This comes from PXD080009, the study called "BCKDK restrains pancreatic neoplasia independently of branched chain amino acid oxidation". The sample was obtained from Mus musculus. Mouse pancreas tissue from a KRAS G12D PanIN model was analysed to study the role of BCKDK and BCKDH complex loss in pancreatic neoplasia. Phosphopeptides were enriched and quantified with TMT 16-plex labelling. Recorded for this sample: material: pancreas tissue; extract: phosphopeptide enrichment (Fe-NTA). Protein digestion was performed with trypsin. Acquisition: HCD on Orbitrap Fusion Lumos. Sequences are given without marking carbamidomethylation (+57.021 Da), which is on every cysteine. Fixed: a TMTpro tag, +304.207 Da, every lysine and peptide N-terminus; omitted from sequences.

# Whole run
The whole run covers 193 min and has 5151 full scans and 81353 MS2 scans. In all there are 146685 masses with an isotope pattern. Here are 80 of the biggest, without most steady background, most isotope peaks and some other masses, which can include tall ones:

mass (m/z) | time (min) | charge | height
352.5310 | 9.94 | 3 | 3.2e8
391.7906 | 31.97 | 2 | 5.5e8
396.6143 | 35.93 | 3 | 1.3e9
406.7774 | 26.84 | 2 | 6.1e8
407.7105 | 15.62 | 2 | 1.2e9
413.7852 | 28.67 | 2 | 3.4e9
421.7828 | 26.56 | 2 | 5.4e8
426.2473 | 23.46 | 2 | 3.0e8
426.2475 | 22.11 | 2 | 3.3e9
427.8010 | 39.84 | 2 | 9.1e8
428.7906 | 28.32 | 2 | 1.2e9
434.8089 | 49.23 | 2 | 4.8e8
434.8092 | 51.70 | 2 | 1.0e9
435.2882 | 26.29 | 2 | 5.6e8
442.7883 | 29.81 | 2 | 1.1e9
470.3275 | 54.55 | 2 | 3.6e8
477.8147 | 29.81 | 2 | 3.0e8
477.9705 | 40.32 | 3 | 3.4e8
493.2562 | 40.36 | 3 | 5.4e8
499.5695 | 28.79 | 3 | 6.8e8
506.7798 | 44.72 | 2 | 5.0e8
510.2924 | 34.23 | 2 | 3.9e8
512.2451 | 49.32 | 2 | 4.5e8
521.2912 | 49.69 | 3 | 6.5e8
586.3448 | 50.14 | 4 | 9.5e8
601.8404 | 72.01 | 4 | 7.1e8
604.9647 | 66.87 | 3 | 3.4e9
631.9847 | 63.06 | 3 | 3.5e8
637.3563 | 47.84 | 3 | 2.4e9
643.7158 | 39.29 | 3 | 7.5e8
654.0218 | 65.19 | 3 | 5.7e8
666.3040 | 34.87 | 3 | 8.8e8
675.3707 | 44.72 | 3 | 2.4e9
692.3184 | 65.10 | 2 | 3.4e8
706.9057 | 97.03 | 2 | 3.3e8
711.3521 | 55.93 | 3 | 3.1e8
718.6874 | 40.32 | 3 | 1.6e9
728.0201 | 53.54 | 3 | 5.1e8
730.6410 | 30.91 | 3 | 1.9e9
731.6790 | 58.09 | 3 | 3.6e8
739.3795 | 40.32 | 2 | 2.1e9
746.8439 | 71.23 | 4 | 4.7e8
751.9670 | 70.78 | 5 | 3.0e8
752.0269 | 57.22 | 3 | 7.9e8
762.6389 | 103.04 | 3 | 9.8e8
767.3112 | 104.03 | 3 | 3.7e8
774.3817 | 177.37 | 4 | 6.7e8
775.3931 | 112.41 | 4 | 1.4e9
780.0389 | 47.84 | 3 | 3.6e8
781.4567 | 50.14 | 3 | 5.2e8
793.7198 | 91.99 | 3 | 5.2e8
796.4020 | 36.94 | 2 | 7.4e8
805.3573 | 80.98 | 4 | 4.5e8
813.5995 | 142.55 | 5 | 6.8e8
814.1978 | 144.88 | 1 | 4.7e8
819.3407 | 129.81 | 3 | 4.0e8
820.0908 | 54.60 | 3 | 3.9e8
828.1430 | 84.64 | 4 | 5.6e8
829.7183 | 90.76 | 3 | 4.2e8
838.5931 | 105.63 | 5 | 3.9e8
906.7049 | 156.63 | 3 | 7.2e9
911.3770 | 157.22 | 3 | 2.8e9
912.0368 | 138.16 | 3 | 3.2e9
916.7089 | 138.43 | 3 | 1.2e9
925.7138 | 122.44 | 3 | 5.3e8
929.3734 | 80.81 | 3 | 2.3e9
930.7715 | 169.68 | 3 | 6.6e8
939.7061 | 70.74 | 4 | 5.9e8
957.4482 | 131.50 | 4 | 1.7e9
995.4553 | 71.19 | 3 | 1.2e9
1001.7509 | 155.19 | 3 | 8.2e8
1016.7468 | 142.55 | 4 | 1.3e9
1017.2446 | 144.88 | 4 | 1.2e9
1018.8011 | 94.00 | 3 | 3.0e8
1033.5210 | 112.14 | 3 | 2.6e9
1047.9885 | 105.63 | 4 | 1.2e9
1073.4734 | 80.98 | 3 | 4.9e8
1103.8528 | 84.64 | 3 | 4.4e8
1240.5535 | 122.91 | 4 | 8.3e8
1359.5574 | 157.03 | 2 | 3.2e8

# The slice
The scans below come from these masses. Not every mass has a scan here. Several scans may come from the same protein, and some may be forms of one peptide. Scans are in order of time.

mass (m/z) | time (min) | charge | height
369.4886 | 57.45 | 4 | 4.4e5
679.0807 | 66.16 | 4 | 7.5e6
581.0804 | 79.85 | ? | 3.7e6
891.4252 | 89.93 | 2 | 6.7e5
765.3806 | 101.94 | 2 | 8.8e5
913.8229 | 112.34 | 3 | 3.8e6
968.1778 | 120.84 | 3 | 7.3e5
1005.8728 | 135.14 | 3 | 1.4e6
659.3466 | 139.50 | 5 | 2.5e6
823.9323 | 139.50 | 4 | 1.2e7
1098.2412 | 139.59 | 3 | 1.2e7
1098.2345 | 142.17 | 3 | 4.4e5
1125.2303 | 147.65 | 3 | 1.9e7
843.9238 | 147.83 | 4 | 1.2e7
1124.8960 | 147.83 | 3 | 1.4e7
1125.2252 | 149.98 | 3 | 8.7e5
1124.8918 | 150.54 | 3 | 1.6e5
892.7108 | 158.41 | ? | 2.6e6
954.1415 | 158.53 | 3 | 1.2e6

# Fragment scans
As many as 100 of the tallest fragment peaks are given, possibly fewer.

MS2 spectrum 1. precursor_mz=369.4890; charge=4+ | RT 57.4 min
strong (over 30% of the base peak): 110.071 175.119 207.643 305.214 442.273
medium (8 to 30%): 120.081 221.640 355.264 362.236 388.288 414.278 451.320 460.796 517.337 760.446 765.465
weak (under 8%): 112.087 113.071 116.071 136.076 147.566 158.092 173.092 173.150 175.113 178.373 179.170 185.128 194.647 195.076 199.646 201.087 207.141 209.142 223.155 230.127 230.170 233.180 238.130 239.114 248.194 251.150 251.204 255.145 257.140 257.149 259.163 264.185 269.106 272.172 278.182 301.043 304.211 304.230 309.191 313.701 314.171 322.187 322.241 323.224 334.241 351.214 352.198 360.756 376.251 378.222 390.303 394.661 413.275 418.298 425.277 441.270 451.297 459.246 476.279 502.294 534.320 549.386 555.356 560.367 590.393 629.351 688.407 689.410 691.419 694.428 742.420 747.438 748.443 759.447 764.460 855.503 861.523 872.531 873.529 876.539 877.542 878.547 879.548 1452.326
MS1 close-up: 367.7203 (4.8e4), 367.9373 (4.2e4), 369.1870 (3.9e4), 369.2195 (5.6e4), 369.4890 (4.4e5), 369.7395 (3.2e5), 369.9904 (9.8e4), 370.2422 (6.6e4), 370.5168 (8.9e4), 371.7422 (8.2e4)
Best match: HLAELKR - 99%
Protein: Tumor protein D52 (Tpd52, Q62393)
Annotated peaks: 110.071 [imm H] | 112.087 [imm R-NH3] | 158.092 [y1-NH3] | 175.119 [y1] | 221.640 [b1++] | 278.182 [b2++] | 304.211 [y2++] | 305.214 [intact tag] | 313.701 [b3++] | 314.171 [int(LAE)] | 360.756 [y3++] | 378.222 [b4++] | 414.278 [a1] | 425.277 [y4++] | 442.273 [b1] | 460.796 [y5++] | 517.337 [y6++] | 555.356 [b2] | 590.393 [y2-NH3]

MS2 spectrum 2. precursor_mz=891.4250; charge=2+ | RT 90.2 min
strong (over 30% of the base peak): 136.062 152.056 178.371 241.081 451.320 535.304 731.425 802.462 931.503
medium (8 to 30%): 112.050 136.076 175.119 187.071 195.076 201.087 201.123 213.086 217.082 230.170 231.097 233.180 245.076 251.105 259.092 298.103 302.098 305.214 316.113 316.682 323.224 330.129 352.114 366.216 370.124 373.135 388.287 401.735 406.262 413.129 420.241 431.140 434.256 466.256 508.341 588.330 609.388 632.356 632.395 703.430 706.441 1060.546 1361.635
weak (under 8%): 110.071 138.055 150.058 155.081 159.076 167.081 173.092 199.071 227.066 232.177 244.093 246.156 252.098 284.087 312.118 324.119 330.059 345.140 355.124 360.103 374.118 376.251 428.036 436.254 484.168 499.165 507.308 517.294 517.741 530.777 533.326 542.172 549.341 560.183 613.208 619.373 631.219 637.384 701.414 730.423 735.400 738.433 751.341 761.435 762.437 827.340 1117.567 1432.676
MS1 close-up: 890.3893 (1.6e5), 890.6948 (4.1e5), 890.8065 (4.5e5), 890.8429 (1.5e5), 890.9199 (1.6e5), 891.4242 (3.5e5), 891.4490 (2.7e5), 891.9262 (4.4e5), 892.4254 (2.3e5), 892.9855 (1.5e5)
Best match: TEPVAEEGEDAVTM - 99%
Protein: Tumor protein D52 (Tpd52, Q62393)
Annotated peaks: 150.058 [y1] | 251.105 [y2] | 284.087 [int(GED-H2O)] | 298.103 [int(EEG-H2O)] | 302.098 [int(GED)] | 305.214 [intact tag] | 312.118 [int(AEE-H2O)] | 316.113 [int(EEG)] | 330.129 [int(AEE)] | 373.135 [int(GEDA)] | 406.262 [b1] | 431.140 [int(EGED)] | 507.308 [a2] | 517.294 [b2-H2O] | 535.304 [b2] | 632.356 [b3] | 703.430 [a4] | 731.425 [b4] | 802.462 [b5] | 931.503 [b6] | 1060.546 [b7] | 1117.567 [b8] | 1361.635 [b10] | 1432.676 [b11]

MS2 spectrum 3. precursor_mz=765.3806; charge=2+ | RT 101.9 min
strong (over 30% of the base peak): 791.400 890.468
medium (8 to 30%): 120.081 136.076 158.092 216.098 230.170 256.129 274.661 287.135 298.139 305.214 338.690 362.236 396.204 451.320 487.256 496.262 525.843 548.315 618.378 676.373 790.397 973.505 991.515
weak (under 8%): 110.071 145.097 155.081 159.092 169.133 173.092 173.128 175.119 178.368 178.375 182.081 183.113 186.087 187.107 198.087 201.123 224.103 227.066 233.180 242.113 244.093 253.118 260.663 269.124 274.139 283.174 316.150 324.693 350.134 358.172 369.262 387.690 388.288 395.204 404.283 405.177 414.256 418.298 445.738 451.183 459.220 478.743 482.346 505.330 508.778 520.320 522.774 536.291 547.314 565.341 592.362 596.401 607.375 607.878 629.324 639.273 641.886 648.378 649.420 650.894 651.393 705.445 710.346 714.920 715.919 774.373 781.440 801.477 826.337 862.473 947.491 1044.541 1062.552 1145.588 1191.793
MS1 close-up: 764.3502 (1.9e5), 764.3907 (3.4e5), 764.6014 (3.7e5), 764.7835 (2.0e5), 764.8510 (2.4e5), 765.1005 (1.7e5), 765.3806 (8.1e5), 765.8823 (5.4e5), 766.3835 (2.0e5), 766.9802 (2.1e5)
Best match: GWQDVTATNAY - 99%
Protein: Tumor protein D52 (Tpd52, Q62393)
Annotated peaks: 136.076 [imm Y] | 159.092 [imm W] | 182.081 [y1] | 253.118 [y2] | 256.129 [int(TAT-H2O)] | 269.124 [int(ATN-H2O)] | 274.139 [int(TAT)] | 287.135 [int(ATN)] | 298.139 [int(DVT-H2O)] | 305.214 [intact tag] | 316.150 [int(DVT)] | 350.134 [y3-NH3] | 358.172 [int(ATNA)] | 362.236 [b1] | 451.183 [y4-NH3] | 520.320 [a2] | 548.315 [b2] | 648.378 [a3] | 676.373 [b3] | 774.373 [b4-NH3] | 791.400 [b4] | 862.473 [a5] | 890.468 [b5] | 973.505 [b6-H2O] | 991.515 [b6] | 1044.541 [b7-H2O] | 1062.552 [b7] | 1145.588 [b8-H2O]

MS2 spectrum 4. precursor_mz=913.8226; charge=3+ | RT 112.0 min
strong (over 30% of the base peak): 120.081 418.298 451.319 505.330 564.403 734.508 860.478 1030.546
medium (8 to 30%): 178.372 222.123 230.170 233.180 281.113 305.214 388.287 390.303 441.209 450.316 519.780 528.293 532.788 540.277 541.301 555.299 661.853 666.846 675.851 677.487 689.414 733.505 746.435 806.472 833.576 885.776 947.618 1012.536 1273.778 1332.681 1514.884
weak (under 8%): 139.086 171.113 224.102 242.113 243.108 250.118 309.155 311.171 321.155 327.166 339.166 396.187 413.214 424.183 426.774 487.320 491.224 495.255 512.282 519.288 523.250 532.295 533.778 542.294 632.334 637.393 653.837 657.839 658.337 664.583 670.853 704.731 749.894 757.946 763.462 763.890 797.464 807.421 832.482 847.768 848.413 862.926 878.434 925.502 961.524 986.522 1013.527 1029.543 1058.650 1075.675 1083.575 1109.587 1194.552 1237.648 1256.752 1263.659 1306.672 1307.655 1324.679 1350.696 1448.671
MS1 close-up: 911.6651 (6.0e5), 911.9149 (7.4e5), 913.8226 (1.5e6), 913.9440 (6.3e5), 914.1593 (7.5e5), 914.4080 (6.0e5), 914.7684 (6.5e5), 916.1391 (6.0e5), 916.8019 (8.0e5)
Best match: LSPSGNTS(ph)PPGSPTQNVGLLK - 99%
Protein: Tumor protein D52 (Tpd52, Q62393)
Annotated peaks: 171.113 [int(GL)] | 224.102 [int(PSG-H2O)] | 242.113 [int(PSG)] | 243.108 [int(QN)] | 305.214 [intact tag] | 309.155 [int(PTQ-H2O)] | 327.166 [int(PTQ)] | 339.166 [int(PPGS)] | 390.303 [a1] | 418.298 [b1] | 441.209 [int(PTQN)] | 451.319 [y1] | 487.320 [b2-H2O] | 505.330 [b2] | 540.277 [int(PTQNV)] | 564.403 [y2] | 637.393 [y9++] | 677.487 [y3] | 689.414 [b4] | 734.508 [y4] | 746.435 [b5] | 757.946 [y12++] | 797.464 [y13-H2O++] | 806.472 [y13++] | 832.482 [a6] | 833.576 [y5] | 860.478 [b6] | 947.618 [y6] | 961.524 [b7] | 1030.546 [b8-H3PO4] | 1058.650 [y7-NH3] | 1075.675 [y7] | 1256.752 [y9-NH3] | 1273.778 [y9] | 1448.671 [b12-H2O] | 1514.884 [y12]

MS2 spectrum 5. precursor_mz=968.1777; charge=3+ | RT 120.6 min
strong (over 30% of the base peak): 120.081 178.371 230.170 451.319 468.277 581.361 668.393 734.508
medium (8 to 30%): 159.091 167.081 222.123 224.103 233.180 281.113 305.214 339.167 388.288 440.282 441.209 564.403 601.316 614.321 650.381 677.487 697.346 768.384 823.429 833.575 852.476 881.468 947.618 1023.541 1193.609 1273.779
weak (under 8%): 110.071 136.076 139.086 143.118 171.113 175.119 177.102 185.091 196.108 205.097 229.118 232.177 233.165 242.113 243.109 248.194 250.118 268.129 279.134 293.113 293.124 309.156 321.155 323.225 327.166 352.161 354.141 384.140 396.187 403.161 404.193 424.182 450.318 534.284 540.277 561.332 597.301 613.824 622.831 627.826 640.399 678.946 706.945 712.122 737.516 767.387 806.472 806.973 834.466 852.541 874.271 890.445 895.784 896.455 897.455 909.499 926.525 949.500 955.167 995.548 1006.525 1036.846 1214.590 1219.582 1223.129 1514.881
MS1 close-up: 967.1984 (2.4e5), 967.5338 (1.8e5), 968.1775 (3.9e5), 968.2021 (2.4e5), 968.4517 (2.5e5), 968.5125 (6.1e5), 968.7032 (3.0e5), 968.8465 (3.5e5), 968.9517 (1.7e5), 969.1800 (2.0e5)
Relative to scan 4, this peptide measures about 163.07 Da heavier. The peaks in common include that scan's y2, y3, y4, y5, y6, y9, y12 and y13++. Moved by the same mass: that scan's b1 to 581.361 (b2 here), b2 to 668.393 (b3 here), b4 to 852.476 (b5 here), b5 to 909.499 (b6 here), b6 to 1023.541 (b7 here).
Best match: YLSPSGNTS(ph)PPGSPTQNVGLLK - 80%; or YLSPSGNT(ph)SPPGSPTQNVGLLK - 15%
Protein: Tumor protein D52 (Tpd52, Q62393)
Annotated peaks (top candidate): 136.076 [imm Y] | 224.103 [int(PSG-H2O)] | 242.113 [int(PSG)] | 305.214 [intact tag] | 309.156 [int(PTQ-H2O)] | 327.166 [int(PTQ)] | 339.167 [int(PPGS)] | 440.282 [a1] | 441.209 [int(PTQN)] | 451.319 [y1] | 468.277 [b1] | 540.277 [int(PTQNV)] | 564.403 [y2] | 581.361 [b2] | 597.301 [int(PTQNVG)] | 640.399 [a3] | 650.381 [b3-H2O] | 668.393 [b3] | 677.487 [y3] | 734.508 [y4] | 806.472 [y13++] | 806.973 [y13++ 13C] | 833.575 [y5] | 834.466 [b5-H2O] | 852.476 [b5] | 909.499 [b6] | 947.618 [y6] | 995.548 [a7] | 1023.541 [b7] | 1193.609 [b9-H3PO4] | 1273.779 [y9] | 1514.881 [y12]

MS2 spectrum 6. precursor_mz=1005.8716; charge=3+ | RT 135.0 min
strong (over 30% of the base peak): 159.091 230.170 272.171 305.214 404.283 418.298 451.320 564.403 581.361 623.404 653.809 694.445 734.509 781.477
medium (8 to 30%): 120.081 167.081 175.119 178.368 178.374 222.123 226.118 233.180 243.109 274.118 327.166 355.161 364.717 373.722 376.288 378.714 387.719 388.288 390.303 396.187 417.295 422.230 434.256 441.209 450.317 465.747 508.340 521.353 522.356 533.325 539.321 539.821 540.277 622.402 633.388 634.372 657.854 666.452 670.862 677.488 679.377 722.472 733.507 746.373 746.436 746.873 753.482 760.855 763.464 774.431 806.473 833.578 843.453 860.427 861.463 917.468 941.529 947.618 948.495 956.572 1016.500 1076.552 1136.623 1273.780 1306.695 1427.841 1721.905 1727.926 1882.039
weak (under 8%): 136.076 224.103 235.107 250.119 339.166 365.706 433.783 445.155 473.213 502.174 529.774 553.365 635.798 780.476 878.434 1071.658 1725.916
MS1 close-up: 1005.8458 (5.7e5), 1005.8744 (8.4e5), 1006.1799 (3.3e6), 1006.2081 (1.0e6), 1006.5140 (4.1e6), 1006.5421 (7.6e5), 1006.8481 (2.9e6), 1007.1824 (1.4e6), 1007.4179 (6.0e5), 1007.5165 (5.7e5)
Relative to scan 4, the neutral mass is about 276.15 Da heavier. Shared peaks include scan 4's y1, y2, y3, y4, y5, y6, y9 and y13++. Moved by the same mass: scan 4's b2 to 781.477 (b4 here), b6 to 1136.623 (b8 here).
Best match: LYLSPSGNTS(ph)PPGSPTQNVGLLK - 80%; or LYLSPSGNT(ph)SPPGSPTQNVGLLK - 10%
Protein: Tumor protein D52 (Tpd52, Q62393)
Annotated peaks (top candidate): 136.076 [imm Y] | 305.214 [intact tag] | 327.166 [int(PTQ)] | 339.166 [int(PPGS)] | 390.303 [a1] | 417.295 [y5++] | 418.298 [b1] | 441.209 [int(PTQN)] | 451.320 [y1] | 540.277 [int(PTQNV)] | 553.365 [a2] | 564.403 [y2] | 581.361 [b2] | 666.452 [a3] | 677.488 [y3] | 694.445 [b3] | 734.509 [y4] | 753.482 [a4] | 763.464 [b4-H2O] | 781.477 [b4] | 806.473 [y13++] | 833.578 [y5] | 947.618 [y6] | 1136.623 [b8] | 1273.780 [y9] | 1306.695 [b10-H3PO4]

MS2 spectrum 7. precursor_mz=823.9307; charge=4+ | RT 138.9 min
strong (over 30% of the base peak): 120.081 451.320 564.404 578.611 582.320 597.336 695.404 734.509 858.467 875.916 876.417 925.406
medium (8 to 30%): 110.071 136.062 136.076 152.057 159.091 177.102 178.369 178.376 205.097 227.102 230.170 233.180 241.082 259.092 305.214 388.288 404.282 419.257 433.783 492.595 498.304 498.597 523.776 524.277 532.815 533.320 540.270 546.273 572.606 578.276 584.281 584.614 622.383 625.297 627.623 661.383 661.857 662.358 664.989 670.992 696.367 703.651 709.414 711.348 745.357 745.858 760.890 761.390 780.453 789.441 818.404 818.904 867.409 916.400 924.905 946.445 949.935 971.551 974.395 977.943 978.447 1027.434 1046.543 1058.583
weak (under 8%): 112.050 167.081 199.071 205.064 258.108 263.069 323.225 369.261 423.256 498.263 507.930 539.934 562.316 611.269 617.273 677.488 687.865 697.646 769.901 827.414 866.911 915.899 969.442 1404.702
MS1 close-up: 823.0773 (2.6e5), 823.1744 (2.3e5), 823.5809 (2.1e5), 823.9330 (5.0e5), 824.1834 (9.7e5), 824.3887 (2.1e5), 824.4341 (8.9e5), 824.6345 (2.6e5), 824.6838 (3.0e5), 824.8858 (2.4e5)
Best match: NYLYLSPSGNTS(ph)PPGSPTQNVGLLK - 45%; or NYLYLSPSGNTSPPGS(ph)PTQNVGLLK - 25%; or NYLYLSPS(ph)GNTSPPGSPTQNVGLLK - 10%
Protein: Tumor protein D52 (Tpd52, Q62393), if the peptide is right
Annotated peaks (top candidate): 136.076 [imm Y] | 305.214 [intact tag] | 419.257 [b1] | 451.320 [y1] | 564.404 [y2] | 582.320 [b2] | 677.488 [y3] | 695.404 [b3] | 709.414 [y11++] | 734.509 [y4] | 858.467 [b4] | 971.551 [b5] | 1058.583 [b6]

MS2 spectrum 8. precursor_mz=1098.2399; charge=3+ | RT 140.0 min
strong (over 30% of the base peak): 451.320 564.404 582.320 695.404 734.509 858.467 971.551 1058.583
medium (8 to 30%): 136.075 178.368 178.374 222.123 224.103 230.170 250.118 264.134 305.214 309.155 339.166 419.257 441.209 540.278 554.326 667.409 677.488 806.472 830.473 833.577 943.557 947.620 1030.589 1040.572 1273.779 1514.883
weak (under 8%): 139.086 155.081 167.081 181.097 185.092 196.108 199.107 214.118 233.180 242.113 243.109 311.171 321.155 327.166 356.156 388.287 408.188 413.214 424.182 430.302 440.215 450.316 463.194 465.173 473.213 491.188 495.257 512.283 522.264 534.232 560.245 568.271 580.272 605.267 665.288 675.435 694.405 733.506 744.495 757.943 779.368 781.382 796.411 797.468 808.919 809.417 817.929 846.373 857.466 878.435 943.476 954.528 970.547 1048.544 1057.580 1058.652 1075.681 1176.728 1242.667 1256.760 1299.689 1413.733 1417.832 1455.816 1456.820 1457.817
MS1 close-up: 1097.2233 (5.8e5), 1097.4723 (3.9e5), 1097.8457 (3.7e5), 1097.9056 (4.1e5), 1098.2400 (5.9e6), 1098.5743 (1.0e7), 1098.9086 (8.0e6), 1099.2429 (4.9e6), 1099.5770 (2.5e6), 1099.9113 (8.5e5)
Compared with scan 4, the neutral mass is about 553.25 Da heavier. The peaks in common include scan 4's y4, y5, y6, y7, y9, y12, y12++ and y13++. Shifted by that mass: scan 4's b1 to 971.551 (b5 here), b2 to 1058.583 (b6 here), b4 to 1242.667 (b8 here), b5 to 1299.689 (b9 here), b6 to 1413.733 (b10 here).
Best match: NYLYLSPSGNTS(ph)PPGSPTQNVGLLK - 90%; or NYLYLSPSGNT(ph)SPPGSPTQNVGLLK - 5%
Protein: Tumor protein D52 (Tpd52, Q62393)
Annotated peaks (top candidate): 136.075 [imm Y] | 155.081 [int(PG)] | 167.081 [int(SP-H2O)] | 181.097 [int(PT-H2O)] | 185.092 [int(SP)] | 199.107 [int(PT)] | 214.118 [int(NV)] | 224.103 [int(PSG-H2O)] | 242.113 [int(PSG)] | 243.109 [int(QN)] | 305.214 [intact tag] | 309.155 [int(PTQ-H2O)] | 327.166 [int(PTQ)] | 339.166 [int(PPGS)] | 356.156 [int(PSGN)] | 419.257 [b1] | 440.215 [int(YLY)] | 441.209 [int(PTQN)] | 451.320 [y1] | 540.278 [int(PTQNV)] | 554.326 [a2] | 564.404 [y2] | 568.271 [int(PGSPTQ)] | 582.320 [b2] | 667.409 [a3] | 677.488 [y3] | 695.404 [b3] | 734.509 [y4] | 757.943 [y12++] | 797.468 [y13-H2O++] | 806.472 [y13++] | 830.473 [a4] | 833.577 [y5] | 858.467 [b4] | 943.557 [a5] | 947.620 [y6] | 954.528 [b5-NH3] | 971.551 [b5] | 1030.589 [a6] | 1040.572 [b6-H2O] | 1058.583 [b6] | 1058.652 [y7-NH3] | 1075.681 [y7] | 1176.728 [y8] | 1242.667 [b8] | 1256.760 [y9-NH3] | 1273.779 [y9] | 1299.689 [b9] | 1413.733 [b10] | 1417.832 [y11] | 1514.883 [y12]

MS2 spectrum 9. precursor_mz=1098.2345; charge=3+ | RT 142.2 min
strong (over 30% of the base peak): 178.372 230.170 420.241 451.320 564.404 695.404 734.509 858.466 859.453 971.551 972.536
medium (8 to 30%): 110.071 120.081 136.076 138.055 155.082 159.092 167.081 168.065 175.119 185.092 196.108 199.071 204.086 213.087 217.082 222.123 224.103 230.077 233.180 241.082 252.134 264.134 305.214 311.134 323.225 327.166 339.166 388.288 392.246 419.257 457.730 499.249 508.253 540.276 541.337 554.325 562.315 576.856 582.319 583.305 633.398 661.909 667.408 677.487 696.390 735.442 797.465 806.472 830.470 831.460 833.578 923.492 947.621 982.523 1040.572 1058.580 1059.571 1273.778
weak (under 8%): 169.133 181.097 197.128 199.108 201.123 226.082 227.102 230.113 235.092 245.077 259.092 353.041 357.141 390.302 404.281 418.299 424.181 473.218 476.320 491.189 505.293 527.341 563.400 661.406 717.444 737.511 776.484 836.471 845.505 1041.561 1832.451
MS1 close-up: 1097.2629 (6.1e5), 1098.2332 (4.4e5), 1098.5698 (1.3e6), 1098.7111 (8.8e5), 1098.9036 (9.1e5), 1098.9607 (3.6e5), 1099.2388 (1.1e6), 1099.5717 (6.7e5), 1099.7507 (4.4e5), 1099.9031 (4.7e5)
Best match: NYLYLSPSGNTS(ph)PPGSPTQNVGLLK - 40%; or NYLYLSPS(ph)GNTSPPGSPTQNVGLLK - 20%; or NYLYLSPSGNTSPPGS(ph)PTQNVGLLK - 20%
Protein: Tumor protein D52 (Tpd52, Q62393)
Annotated peaks (top candidate): 136.076 [imm Y] | 252.134 [int(PPG)] | 305.214 [intact tag] | 327.166 [int(PTQ)] | 339.166 [int(PPGS)] | 419.257 [b1] | 451.320 [y1] | 540.276 [int(PTQNV)] | 554.325 [a2] | 564.404 [y2] | 582.319 [b2] | 667.408 [a3] | 677.487 [y3] | 695.404 [b3] | 734.509 [y4] | 797.465 [y13-H2O++] | 806.472 [y13++] | 830.470 [a4] | 833.578 [y5] | 858.466 [b4] | 947.621 [y6] | 971.551 [b5] | 1040.572 [b6-H2O] | 1041.561 [b6-NH3] | 1058.580 [b6] | 1273.778 [y9]

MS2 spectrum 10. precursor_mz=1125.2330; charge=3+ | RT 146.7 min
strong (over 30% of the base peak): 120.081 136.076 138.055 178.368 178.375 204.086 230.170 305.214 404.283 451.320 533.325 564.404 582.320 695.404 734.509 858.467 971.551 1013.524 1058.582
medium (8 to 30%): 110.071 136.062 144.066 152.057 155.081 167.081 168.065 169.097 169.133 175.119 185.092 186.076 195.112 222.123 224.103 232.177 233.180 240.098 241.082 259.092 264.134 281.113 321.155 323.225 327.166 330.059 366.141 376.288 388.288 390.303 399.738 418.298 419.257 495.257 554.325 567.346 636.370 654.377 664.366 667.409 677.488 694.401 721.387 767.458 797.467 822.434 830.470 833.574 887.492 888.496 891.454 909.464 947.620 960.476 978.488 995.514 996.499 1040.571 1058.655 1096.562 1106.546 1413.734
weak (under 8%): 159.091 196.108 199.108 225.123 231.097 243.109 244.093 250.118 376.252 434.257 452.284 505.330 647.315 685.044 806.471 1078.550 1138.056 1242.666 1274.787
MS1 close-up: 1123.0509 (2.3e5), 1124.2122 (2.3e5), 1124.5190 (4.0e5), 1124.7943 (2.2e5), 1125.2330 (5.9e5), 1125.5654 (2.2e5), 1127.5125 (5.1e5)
Best match: NYLYLSPSGNTS(ph)PPGS(ph)PTQNVGLLK with an M+1 precursor - 75%; or NYLYLSPSGNTS(ph)PPGSPT(ph)QNVGLLK with an M+1 precursor - 10%; or NYLYLSPSGNT(ph)SPPGS(ph)PTQNVGLLK with an M+1 precursor - 5%
Protein: Tumor protein D52 (Tpd52, Q62393)
Annotated peaks (top candidate): 136.076 [imm Y] | 305.214 [intact tag] | 327.166 [int(PTQ)] | 419.257 [b1] | 451.320 [y1] | 554.325 [a2] | 564.404 [y2] | 582.320 [b2] | 667.409 [a3] | 677.488 [y3] | 695.404 [b3] | 734.509 [y4] | 797.467 [y13-H3PO4++] | 830.470 [a4] | 833.574 [y5] | 858.467 [b4] | 947.620 [y6] | 971.551 [b5] | 1040.571 [b6-H2O] | 1058.582 [b6] | 1058.655 [y7-NH3] | 1242.666 [b8] | 1413.734 [b10]

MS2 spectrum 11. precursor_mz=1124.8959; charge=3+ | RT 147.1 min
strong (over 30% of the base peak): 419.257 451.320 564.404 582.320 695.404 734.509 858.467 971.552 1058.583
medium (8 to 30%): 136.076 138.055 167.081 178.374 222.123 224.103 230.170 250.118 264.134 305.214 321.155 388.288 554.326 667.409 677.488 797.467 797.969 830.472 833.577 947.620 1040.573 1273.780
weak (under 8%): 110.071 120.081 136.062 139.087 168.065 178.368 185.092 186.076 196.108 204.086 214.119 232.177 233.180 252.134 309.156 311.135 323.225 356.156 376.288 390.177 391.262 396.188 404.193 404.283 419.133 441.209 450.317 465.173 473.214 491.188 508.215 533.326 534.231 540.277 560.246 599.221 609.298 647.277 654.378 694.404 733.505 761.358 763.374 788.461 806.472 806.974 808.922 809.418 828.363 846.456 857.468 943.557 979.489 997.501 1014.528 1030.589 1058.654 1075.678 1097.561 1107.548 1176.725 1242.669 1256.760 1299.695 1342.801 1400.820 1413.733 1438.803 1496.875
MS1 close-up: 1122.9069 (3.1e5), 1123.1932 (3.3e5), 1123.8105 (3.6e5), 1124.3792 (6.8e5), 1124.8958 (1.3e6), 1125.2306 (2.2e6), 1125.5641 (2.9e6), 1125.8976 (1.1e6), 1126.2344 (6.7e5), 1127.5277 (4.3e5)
Relative to scan 8, this peptide measures about 79.97 Da heavier. Shared peaks include scan 8's y2, y3, y4, y5, y6, y7, y8 and y9. Shifted by that mass, divided by the ion's charge: scan 8's y13++ to 846.456.
Best match: NYLYLSPSGNTS(ph)PPGS(ph)PTQNVGLLK - 95%; or NYLYLSPSGNT(ph)SPPGS(ph)PTQNVGLLK - 5%
Protein: Tumor protein D52 (Tpd52, Q62393)
Annotated peaks (top candidate): 136.076 [imm Y] | 167.081 [int(SP-H2O)] | 185.092 [int(SP)] | 214.119 [int(NV)] | 252.134 [int(PPG)] | 305.214 [intact tag] | 356.156 [int(PSGN)] | 391.262 [a1] | 419.133 [int(S(ph)PPG)] | 419.257 [b1] | 441.209 [int(PTQN)] | 451.320 [y1] | 540.277 [int(PTQNV)] | 554.326 [a2] | 564.404 [y2] | 582.320 [b2] | 667.409 [a3] | 677.488 [y3] | 695.404 [b3] | 734.509 [y4] | 797.467 [y13-H3PO4++] | 797.969 [y13-H3PO4++ 13C] | 830.472 [a4] | 833.577 [y5] | 846.456 [y13++] | 858.467 [b4] | 943.557 [a5] | 947.620 [y6] | 971.552 [b5] | 1030.589 [a6] | 1040.573 [b6-H2O] | 1058.583 [b6] | 1058.654 [y7-NH3] | 1075.678 [y7] | 1176.725 [y8] | 1242.669 [b8] | 1256.760 [y9-NH3] | 1273.780 [y9] | 1299.695 [b9] | 1342.801 [y10-H3PO4] | 1413.733 [b10] | 1496.875 [y12-H3PO4]

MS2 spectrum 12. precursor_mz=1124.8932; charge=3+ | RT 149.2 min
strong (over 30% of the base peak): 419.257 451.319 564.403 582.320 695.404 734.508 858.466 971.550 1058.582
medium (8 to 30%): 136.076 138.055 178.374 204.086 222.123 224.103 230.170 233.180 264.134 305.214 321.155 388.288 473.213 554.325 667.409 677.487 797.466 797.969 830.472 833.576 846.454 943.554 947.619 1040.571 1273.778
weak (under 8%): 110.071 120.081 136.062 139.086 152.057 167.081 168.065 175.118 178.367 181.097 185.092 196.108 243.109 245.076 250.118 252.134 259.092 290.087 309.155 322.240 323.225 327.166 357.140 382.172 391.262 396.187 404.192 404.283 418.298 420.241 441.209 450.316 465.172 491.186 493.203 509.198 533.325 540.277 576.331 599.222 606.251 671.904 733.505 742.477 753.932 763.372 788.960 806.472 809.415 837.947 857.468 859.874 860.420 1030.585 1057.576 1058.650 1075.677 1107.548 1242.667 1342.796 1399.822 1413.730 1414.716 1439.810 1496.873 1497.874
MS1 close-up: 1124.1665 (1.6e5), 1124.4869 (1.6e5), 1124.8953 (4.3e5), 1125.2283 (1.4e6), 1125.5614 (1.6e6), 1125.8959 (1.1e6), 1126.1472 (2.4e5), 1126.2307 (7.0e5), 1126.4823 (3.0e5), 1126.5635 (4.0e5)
Same precursor as scan 11, but 2 min later. Recurring here: scan 11's y2, y3, y4, y5, y6, y7, y9 and y13++.
Best match: NYLYLSPSGNTS(ph)PPGS(ph)PTQNVGLLK - 95%; or NYLYLSPSGNT(ph)SPPGS(ph)PTQNVGLLK - 5%
Protein: Tumor protein D52 (Tpd52, Q62393)
Annotated peaks (top candidate): 136.076 [imm Y] | 167.081 [int(SP-H2O)] | 185.092 [int(SP)] | 243.109 [int(QN)] | 252.134 [int(PPG)] | 305.214 [intact tag] | 309.155 [int(PTQ-H2O)] | 327.166 [int(PTQ)] | 391.262 [a1] | 419.257 [b1] | 441.209 [int(PTQN)] | 451.319 [y1] | 540.277 [int(PTQNV)] | 554.325 [a2] | 564.403 [y2] | 582.320 [b2] | 667.409 [a3] | 671.904 [y10-H3PO4++] | 677.487 [y3] | 695.404 [b3] | 734.508 [y4] | 797.466 [y13-H3PO4++] | 797.969 [y13-H3PO4++ 13C] | 830.472 [a4] | 833.576 [y5] | 837.947 [y13-NH3++] | 846.454 [y13++] | 858.466 [b4] | 943.554 [a5] | 947.619 [y6] | 971.550 [b5] | 1030.585 [a6] | 1040.571 [b6-H2O] | 1058.582 [b6] | 1058.650 [y7-NH3] | 1075.677 [y7] | 1242.667 [b8] | 1273.778 [y9] | 1342.796 [y10-H3PO4] | 1399.822 [y11-H3PO4] | 1413.730 [b10] | 1496.873 [y12-H3PO4] | 1497.874 [y12-H3PO4 13C]

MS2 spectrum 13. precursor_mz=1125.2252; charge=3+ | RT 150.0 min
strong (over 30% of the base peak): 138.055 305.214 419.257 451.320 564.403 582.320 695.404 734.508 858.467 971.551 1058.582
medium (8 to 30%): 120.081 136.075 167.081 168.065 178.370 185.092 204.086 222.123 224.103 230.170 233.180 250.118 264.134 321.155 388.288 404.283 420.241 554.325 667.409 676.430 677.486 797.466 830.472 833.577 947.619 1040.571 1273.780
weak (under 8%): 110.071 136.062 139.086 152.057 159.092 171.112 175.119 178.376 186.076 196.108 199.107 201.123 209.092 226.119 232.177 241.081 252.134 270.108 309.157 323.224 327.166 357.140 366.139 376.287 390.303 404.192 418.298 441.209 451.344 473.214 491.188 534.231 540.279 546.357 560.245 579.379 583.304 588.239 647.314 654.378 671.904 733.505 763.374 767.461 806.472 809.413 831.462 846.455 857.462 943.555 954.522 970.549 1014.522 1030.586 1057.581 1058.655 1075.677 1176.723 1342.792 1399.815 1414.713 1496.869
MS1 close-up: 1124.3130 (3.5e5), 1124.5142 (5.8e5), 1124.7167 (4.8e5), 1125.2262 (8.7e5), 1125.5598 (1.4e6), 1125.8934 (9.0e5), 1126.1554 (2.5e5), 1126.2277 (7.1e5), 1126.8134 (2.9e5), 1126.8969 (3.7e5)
Relative to scan 11, the neutral mass is about 0.99 Da heavier. Shared peaks include scan 11's y3, y4, y5, y6, y7, y8, y9 and y13++.
Best match: NYLYLSPS(ph)GN(deam)TSPPGS(ph)PTQNVGLLK - 60%; or NYLYLSPSGNTS(ph)PPGS(ph)PTQNVGLLK with an M+1 precursor - 20%; or NYLYLSPS(ph)GNTSPPGS(ph)PTQNVGLLK with an M+1 precursor - 5%
Protein: Tumor protein D52 (Tpd52, Q62393)
Annotated peaks (top candidate): 136.075 [imm Y] | 167.081 [int(SP-H2O)] | 171.112 [int(GL)] | 185.092 [int(SP)] | 199.107 [int(PT)] | 201.123 [int(LS)] | 252.134 [int(PPG)] | 305.214 [intact tag] | 309.157 [int(PTQ-H2O)] | 327.166 [int(PTQ)] | 419.257 [b1] | 441.209 [int(PTQN)] | 451.320 [y1] | 540.279 [int(PTQNV)] | 554.325 [a2] | 564.403 [y2] | 582.320 [b2] | 667.409 [a3] | 671.904 [y10-H3PO4++] | 677.486 [y3] | 695.404 [b3] | 734.508 [y4] | 797.466 [y13-H3PO4++] | 830.472 [a4] | 833.577 [y5] | 846.455 [y13++] | 858.467 [b4] | 943.555 [a5] | 947.619 [y6] | 954.522 [b5-NH3] | 971.551 [b5] | 1030.586 [a6] | 1040.571 [b6-H2O] | 1058.582 [b6] | 1058.655 [y7-NH3] | 1075.677 [y7] | 1176.723 [y8] | 1273.780 [y9] | 1342.792 [y10-H3PO4] | 1399.815 [y11-H3PO4] | 1496.869 [y12-H3PO4]

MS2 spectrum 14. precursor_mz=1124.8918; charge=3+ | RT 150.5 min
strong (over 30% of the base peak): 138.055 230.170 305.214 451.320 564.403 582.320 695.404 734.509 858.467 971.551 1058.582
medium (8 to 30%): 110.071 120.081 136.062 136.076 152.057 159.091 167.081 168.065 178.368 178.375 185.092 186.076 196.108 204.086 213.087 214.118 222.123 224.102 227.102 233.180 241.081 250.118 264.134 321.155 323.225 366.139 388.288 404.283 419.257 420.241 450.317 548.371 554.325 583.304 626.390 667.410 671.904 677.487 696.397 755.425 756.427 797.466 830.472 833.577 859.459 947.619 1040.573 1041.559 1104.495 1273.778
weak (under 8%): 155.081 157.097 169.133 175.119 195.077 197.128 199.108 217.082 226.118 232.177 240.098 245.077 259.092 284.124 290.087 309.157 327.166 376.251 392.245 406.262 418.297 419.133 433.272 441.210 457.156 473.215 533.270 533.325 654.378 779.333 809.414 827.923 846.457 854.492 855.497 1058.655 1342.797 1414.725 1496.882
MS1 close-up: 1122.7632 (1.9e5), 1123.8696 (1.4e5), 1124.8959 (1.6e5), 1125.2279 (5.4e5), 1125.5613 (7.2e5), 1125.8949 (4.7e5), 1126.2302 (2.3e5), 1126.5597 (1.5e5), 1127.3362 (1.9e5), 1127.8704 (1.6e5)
Same precursor as scan 12. Recurring here: scan 12's y1, y2, y3, y4, y5, y6, y9 and y13++.
Best match: NYLYLSPSGNTS(ph)PPGS(ph)PTQNVGLLK - 70%; or NYLYLSPS(ph)GNTSPPGS(ph)PTQNVGLLK - 20%; or NYLYLSPSGNT(ph)SPPGS(ph)PTQNVGLLK - 5%
Protein: Tumor protein D52 (Tpd52, Q62393)
Annotated peaks (top candidate): 136.076 [imm Y] | 155.081 [int(PG)] | 157.097 [int(VG)] | 167.081 [int(SP-H2O)] | 185.092 [int(SP)] | 199.108 [int(PT)] | 214.118 [int(NV)] | 305.214 [intact tag] | 309.157 [int(PTQ-H2O)] | 327.166 [int(PTQ)] | 419.133 [int(S(ph)PPG)] | 419.257 [b1] | 441.210 [int(PTQN)] | 451.320 [y1] | 554.325 [a2] | 564.403 [y2] | 582.320 [b2] | 667.410 [a3] | 671.904 [y10-H3PO4++] | 677.487 [y3] | 695.404 [b3] | 734.509 [y4] | 797.466 [y13-H3PO4++] | 830.472 [a4] | 833.577 [y5] | 846.457 [y13++] | 858.467 [b4] | 947.619 [y6] | 971.551 [b5] | 1040.573 [b6-H2O] | 1041.559 [b6-NH3] | 1058.582 [b6] | 1058.655 [y7-NH3] | 1273.778 [y9] | 1342.797 [y10-H3PO4] | 1496.882 [y12-H3PO4]

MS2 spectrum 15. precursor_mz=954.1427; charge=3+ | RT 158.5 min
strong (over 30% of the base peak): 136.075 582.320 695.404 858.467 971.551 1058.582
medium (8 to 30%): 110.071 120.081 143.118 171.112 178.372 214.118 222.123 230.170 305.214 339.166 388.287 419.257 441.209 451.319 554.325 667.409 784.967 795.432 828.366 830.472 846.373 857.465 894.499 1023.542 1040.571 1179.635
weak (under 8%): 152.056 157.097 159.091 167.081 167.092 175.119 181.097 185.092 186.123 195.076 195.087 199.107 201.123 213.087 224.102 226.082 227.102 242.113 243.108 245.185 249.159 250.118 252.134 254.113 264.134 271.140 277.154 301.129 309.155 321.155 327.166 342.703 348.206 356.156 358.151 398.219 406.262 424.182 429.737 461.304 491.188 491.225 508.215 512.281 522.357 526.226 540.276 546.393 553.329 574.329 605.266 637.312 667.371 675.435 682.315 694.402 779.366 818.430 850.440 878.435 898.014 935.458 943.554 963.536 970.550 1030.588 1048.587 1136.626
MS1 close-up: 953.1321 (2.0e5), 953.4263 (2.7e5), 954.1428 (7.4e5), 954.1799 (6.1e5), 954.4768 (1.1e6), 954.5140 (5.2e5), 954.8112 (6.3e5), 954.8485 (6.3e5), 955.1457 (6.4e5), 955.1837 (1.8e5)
Best match: NYLYLSPSGNTS(ph)PPGSPTQNVGLL - 45%; or NYLYLSPSGNTSPPGS(ph)PTQNVGLL - 20%; or NYLYLSPS(ph)GNTSPPGSPTQNVGLL - 10%; or NYLYLSPSGNT(ph)SPPGSPTQNVGLL - 5%
Protein: Tumor protein D52 (Tpd52, Q62393)
Annotated peaks (top candidate): 136.075 [imm Y] | 143.118 [int(GL-CO)] | 157.097 [int(VG)] | 167.081 [int(SP-H2O)] | 171.112 [int(GL)] | 181.097 [int(PT-H2O)] | 185.092 [int(SP)] | 186.123 [int(NV-CO)] | 199.107 [int(PT)] | 201.123 [int(LS)] | 214.118 [int(NV)] | 224.102 [int(PSG-H2O)] | 242.113 [int(PSG)] | 243.108 [int(QN)] | 245.185 [y2] | 249.159 [int(YL-CO)] | 252.134 [int(PPG)] | 271.140 [int(NVG)] | 277.154 [int(YL)] | 305.214 [intact tag] | 309.155 [int(PTQ-H2O)] | 327.166 [int(PTQ)] | 339.166 [int(PPGS)] | 356.156 [int(PSGN)] | 419.257 [b1] | 441.209 [int(PTQN)] | 540.276 [int(PTQNV)] | 554.325 [a2] | 582.320 [b2] | 667.409 [a3] | 695.404 [b3] | 830.472 [a4] | 858.467 [b4] | 943.554 [a5] | 971.551 [b5] | 1030.588 [a6] | 1040.571 [b6-H2O] | 1058.582 [b6] | 1179.635 [y12]

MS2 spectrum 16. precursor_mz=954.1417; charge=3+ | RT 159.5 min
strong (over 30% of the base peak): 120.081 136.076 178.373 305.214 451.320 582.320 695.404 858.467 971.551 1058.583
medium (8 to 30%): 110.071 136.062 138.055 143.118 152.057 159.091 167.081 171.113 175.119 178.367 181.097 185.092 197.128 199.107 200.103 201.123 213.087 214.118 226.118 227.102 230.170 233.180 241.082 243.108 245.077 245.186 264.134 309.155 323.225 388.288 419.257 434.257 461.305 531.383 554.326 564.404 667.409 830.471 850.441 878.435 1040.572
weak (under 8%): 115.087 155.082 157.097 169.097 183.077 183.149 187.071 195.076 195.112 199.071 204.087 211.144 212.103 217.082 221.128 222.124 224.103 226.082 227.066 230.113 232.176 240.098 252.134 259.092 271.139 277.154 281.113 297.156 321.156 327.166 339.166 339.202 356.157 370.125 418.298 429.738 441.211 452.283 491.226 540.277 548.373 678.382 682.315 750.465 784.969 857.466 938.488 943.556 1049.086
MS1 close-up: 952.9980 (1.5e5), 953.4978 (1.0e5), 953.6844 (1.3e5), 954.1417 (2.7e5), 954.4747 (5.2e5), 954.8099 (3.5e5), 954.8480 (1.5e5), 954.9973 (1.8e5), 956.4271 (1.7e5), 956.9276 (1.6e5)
Best match: NYLYLSPSGNTSPPGS(ph)PTQNVGLL - 50%; or NYLYLSPSGNTS(ph)PPGSPTQNVGLL - 20%; or NYLYLSPSGNTSPPGSPT(ph)QNVGLL - 15%; or NYLYLSPS(ph)GNTSPPGSPTQNVGLL - 5%
Protein: Tumor protein D52 (Tpd52, Q62393)
Annotated peaks (top candidate): 136.076 [imm Y] | 245.186 [y2] | 252.134 [int(PPG)] | 271.139 [int(NVG)] | 305.214 [intact tag] | 309.155 [int(PTQ-H2O)] | 327.166 [int(PTQ)] | 339.166 [int(SPPG)] | 356.157 [int(PSGN)] | 419.257 [b1] | 441.211 [int(PTQN)] | 540.277 [int(PTQNV)] | 554.326 [a2] | 582.320 [b2] | 667.409 [a3] | 678.382 [b3-NH3] | 695.404 [b3] | 830.471 [a4] | 858.467 [b4] | 943.556 [a5] | 971.551 [b5] | 1040.572 [b6-H2O] | 1058.583 [b6]

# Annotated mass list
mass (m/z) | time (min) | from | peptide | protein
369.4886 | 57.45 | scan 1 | HLAELKR | Tpd52
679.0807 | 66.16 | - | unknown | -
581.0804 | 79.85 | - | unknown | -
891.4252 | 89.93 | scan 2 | TEPVAEEGEDAVTM | Tpd52
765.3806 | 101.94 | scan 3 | GWQDVTATNAY | Tpd52
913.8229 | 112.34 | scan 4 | LSPSGNTS(ph)PPGSPTQNVGLLK | Tpd52
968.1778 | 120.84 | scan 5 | YLSPSGNTS(ph)PPGSPTQNVGLLK (site uncertain) | Tpd52
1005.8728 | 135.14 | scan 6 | LYLSPSGNTS(ph)PPGSPTQNVGLLK (site uncertain) | Tpd52
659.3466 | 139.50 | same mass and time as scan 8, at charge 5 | NYLYLSPSGNTS(ph)PPGSPTQNVGLLK (site uncertain) | Tpd52
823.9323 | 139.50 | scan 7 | NYLYLSPSGNTS(ph)PPGSPTQNVGLLK (only a guess) | Tpd52, if the peptide is right
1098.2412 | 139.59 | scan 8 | NYLYLSPSGNTS(ph)PPGSPTQNVGLLK (site uncertain) | Tpd52
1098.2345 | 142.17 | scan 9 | NYLYLSPSGNTS(ph)PPGSPTQNVGLLK (site uncertain) | Tpd52
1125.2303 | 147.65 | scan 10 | NYLYLSPSGNTS(ph)PPGS(ph)PTQNVGLLK with an M+1 precursor (site uncertain) | Tpd52
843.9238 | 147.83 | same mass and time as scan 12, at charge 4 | NYLYLSPSGNTS(ph)PPGS(ph)PTQNVGLLK (site uncertain) | Tpd52
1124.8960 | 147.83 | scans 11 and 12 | NYLYLSPSGNTS(ph)PPGS(ph)PTQNVGLLK (site uncertain) | Tpd52
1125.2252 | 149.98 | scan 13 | NYLYLSPS(ph)GN(deam)TSPPGS(ph)PTQNVGLLK (modification uncertain) | Tpd52
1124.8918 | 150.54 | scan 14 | NYLYLSPSGNTS(ph)PPGS(ph)PTQNVGLLK (site uncertain) | Tpd52
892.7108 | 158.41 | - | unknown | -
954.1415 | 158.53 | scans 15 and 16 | NYLYLSPSGNTSPPGS(ph)PTQNVGLL (site uncertain) | Tpd52

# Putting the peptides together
- Scans 1, 2, 3, 4, 5, 6, 8, 9, 10, 11, 12, 13, 14, 15 and 16: 8 peptides of Tumor protein D52 (Tpd52, Q62393). These scans cover residues 25-63, 102-108 and 125-135 of its 224 residues. Scan 7 may belong here too.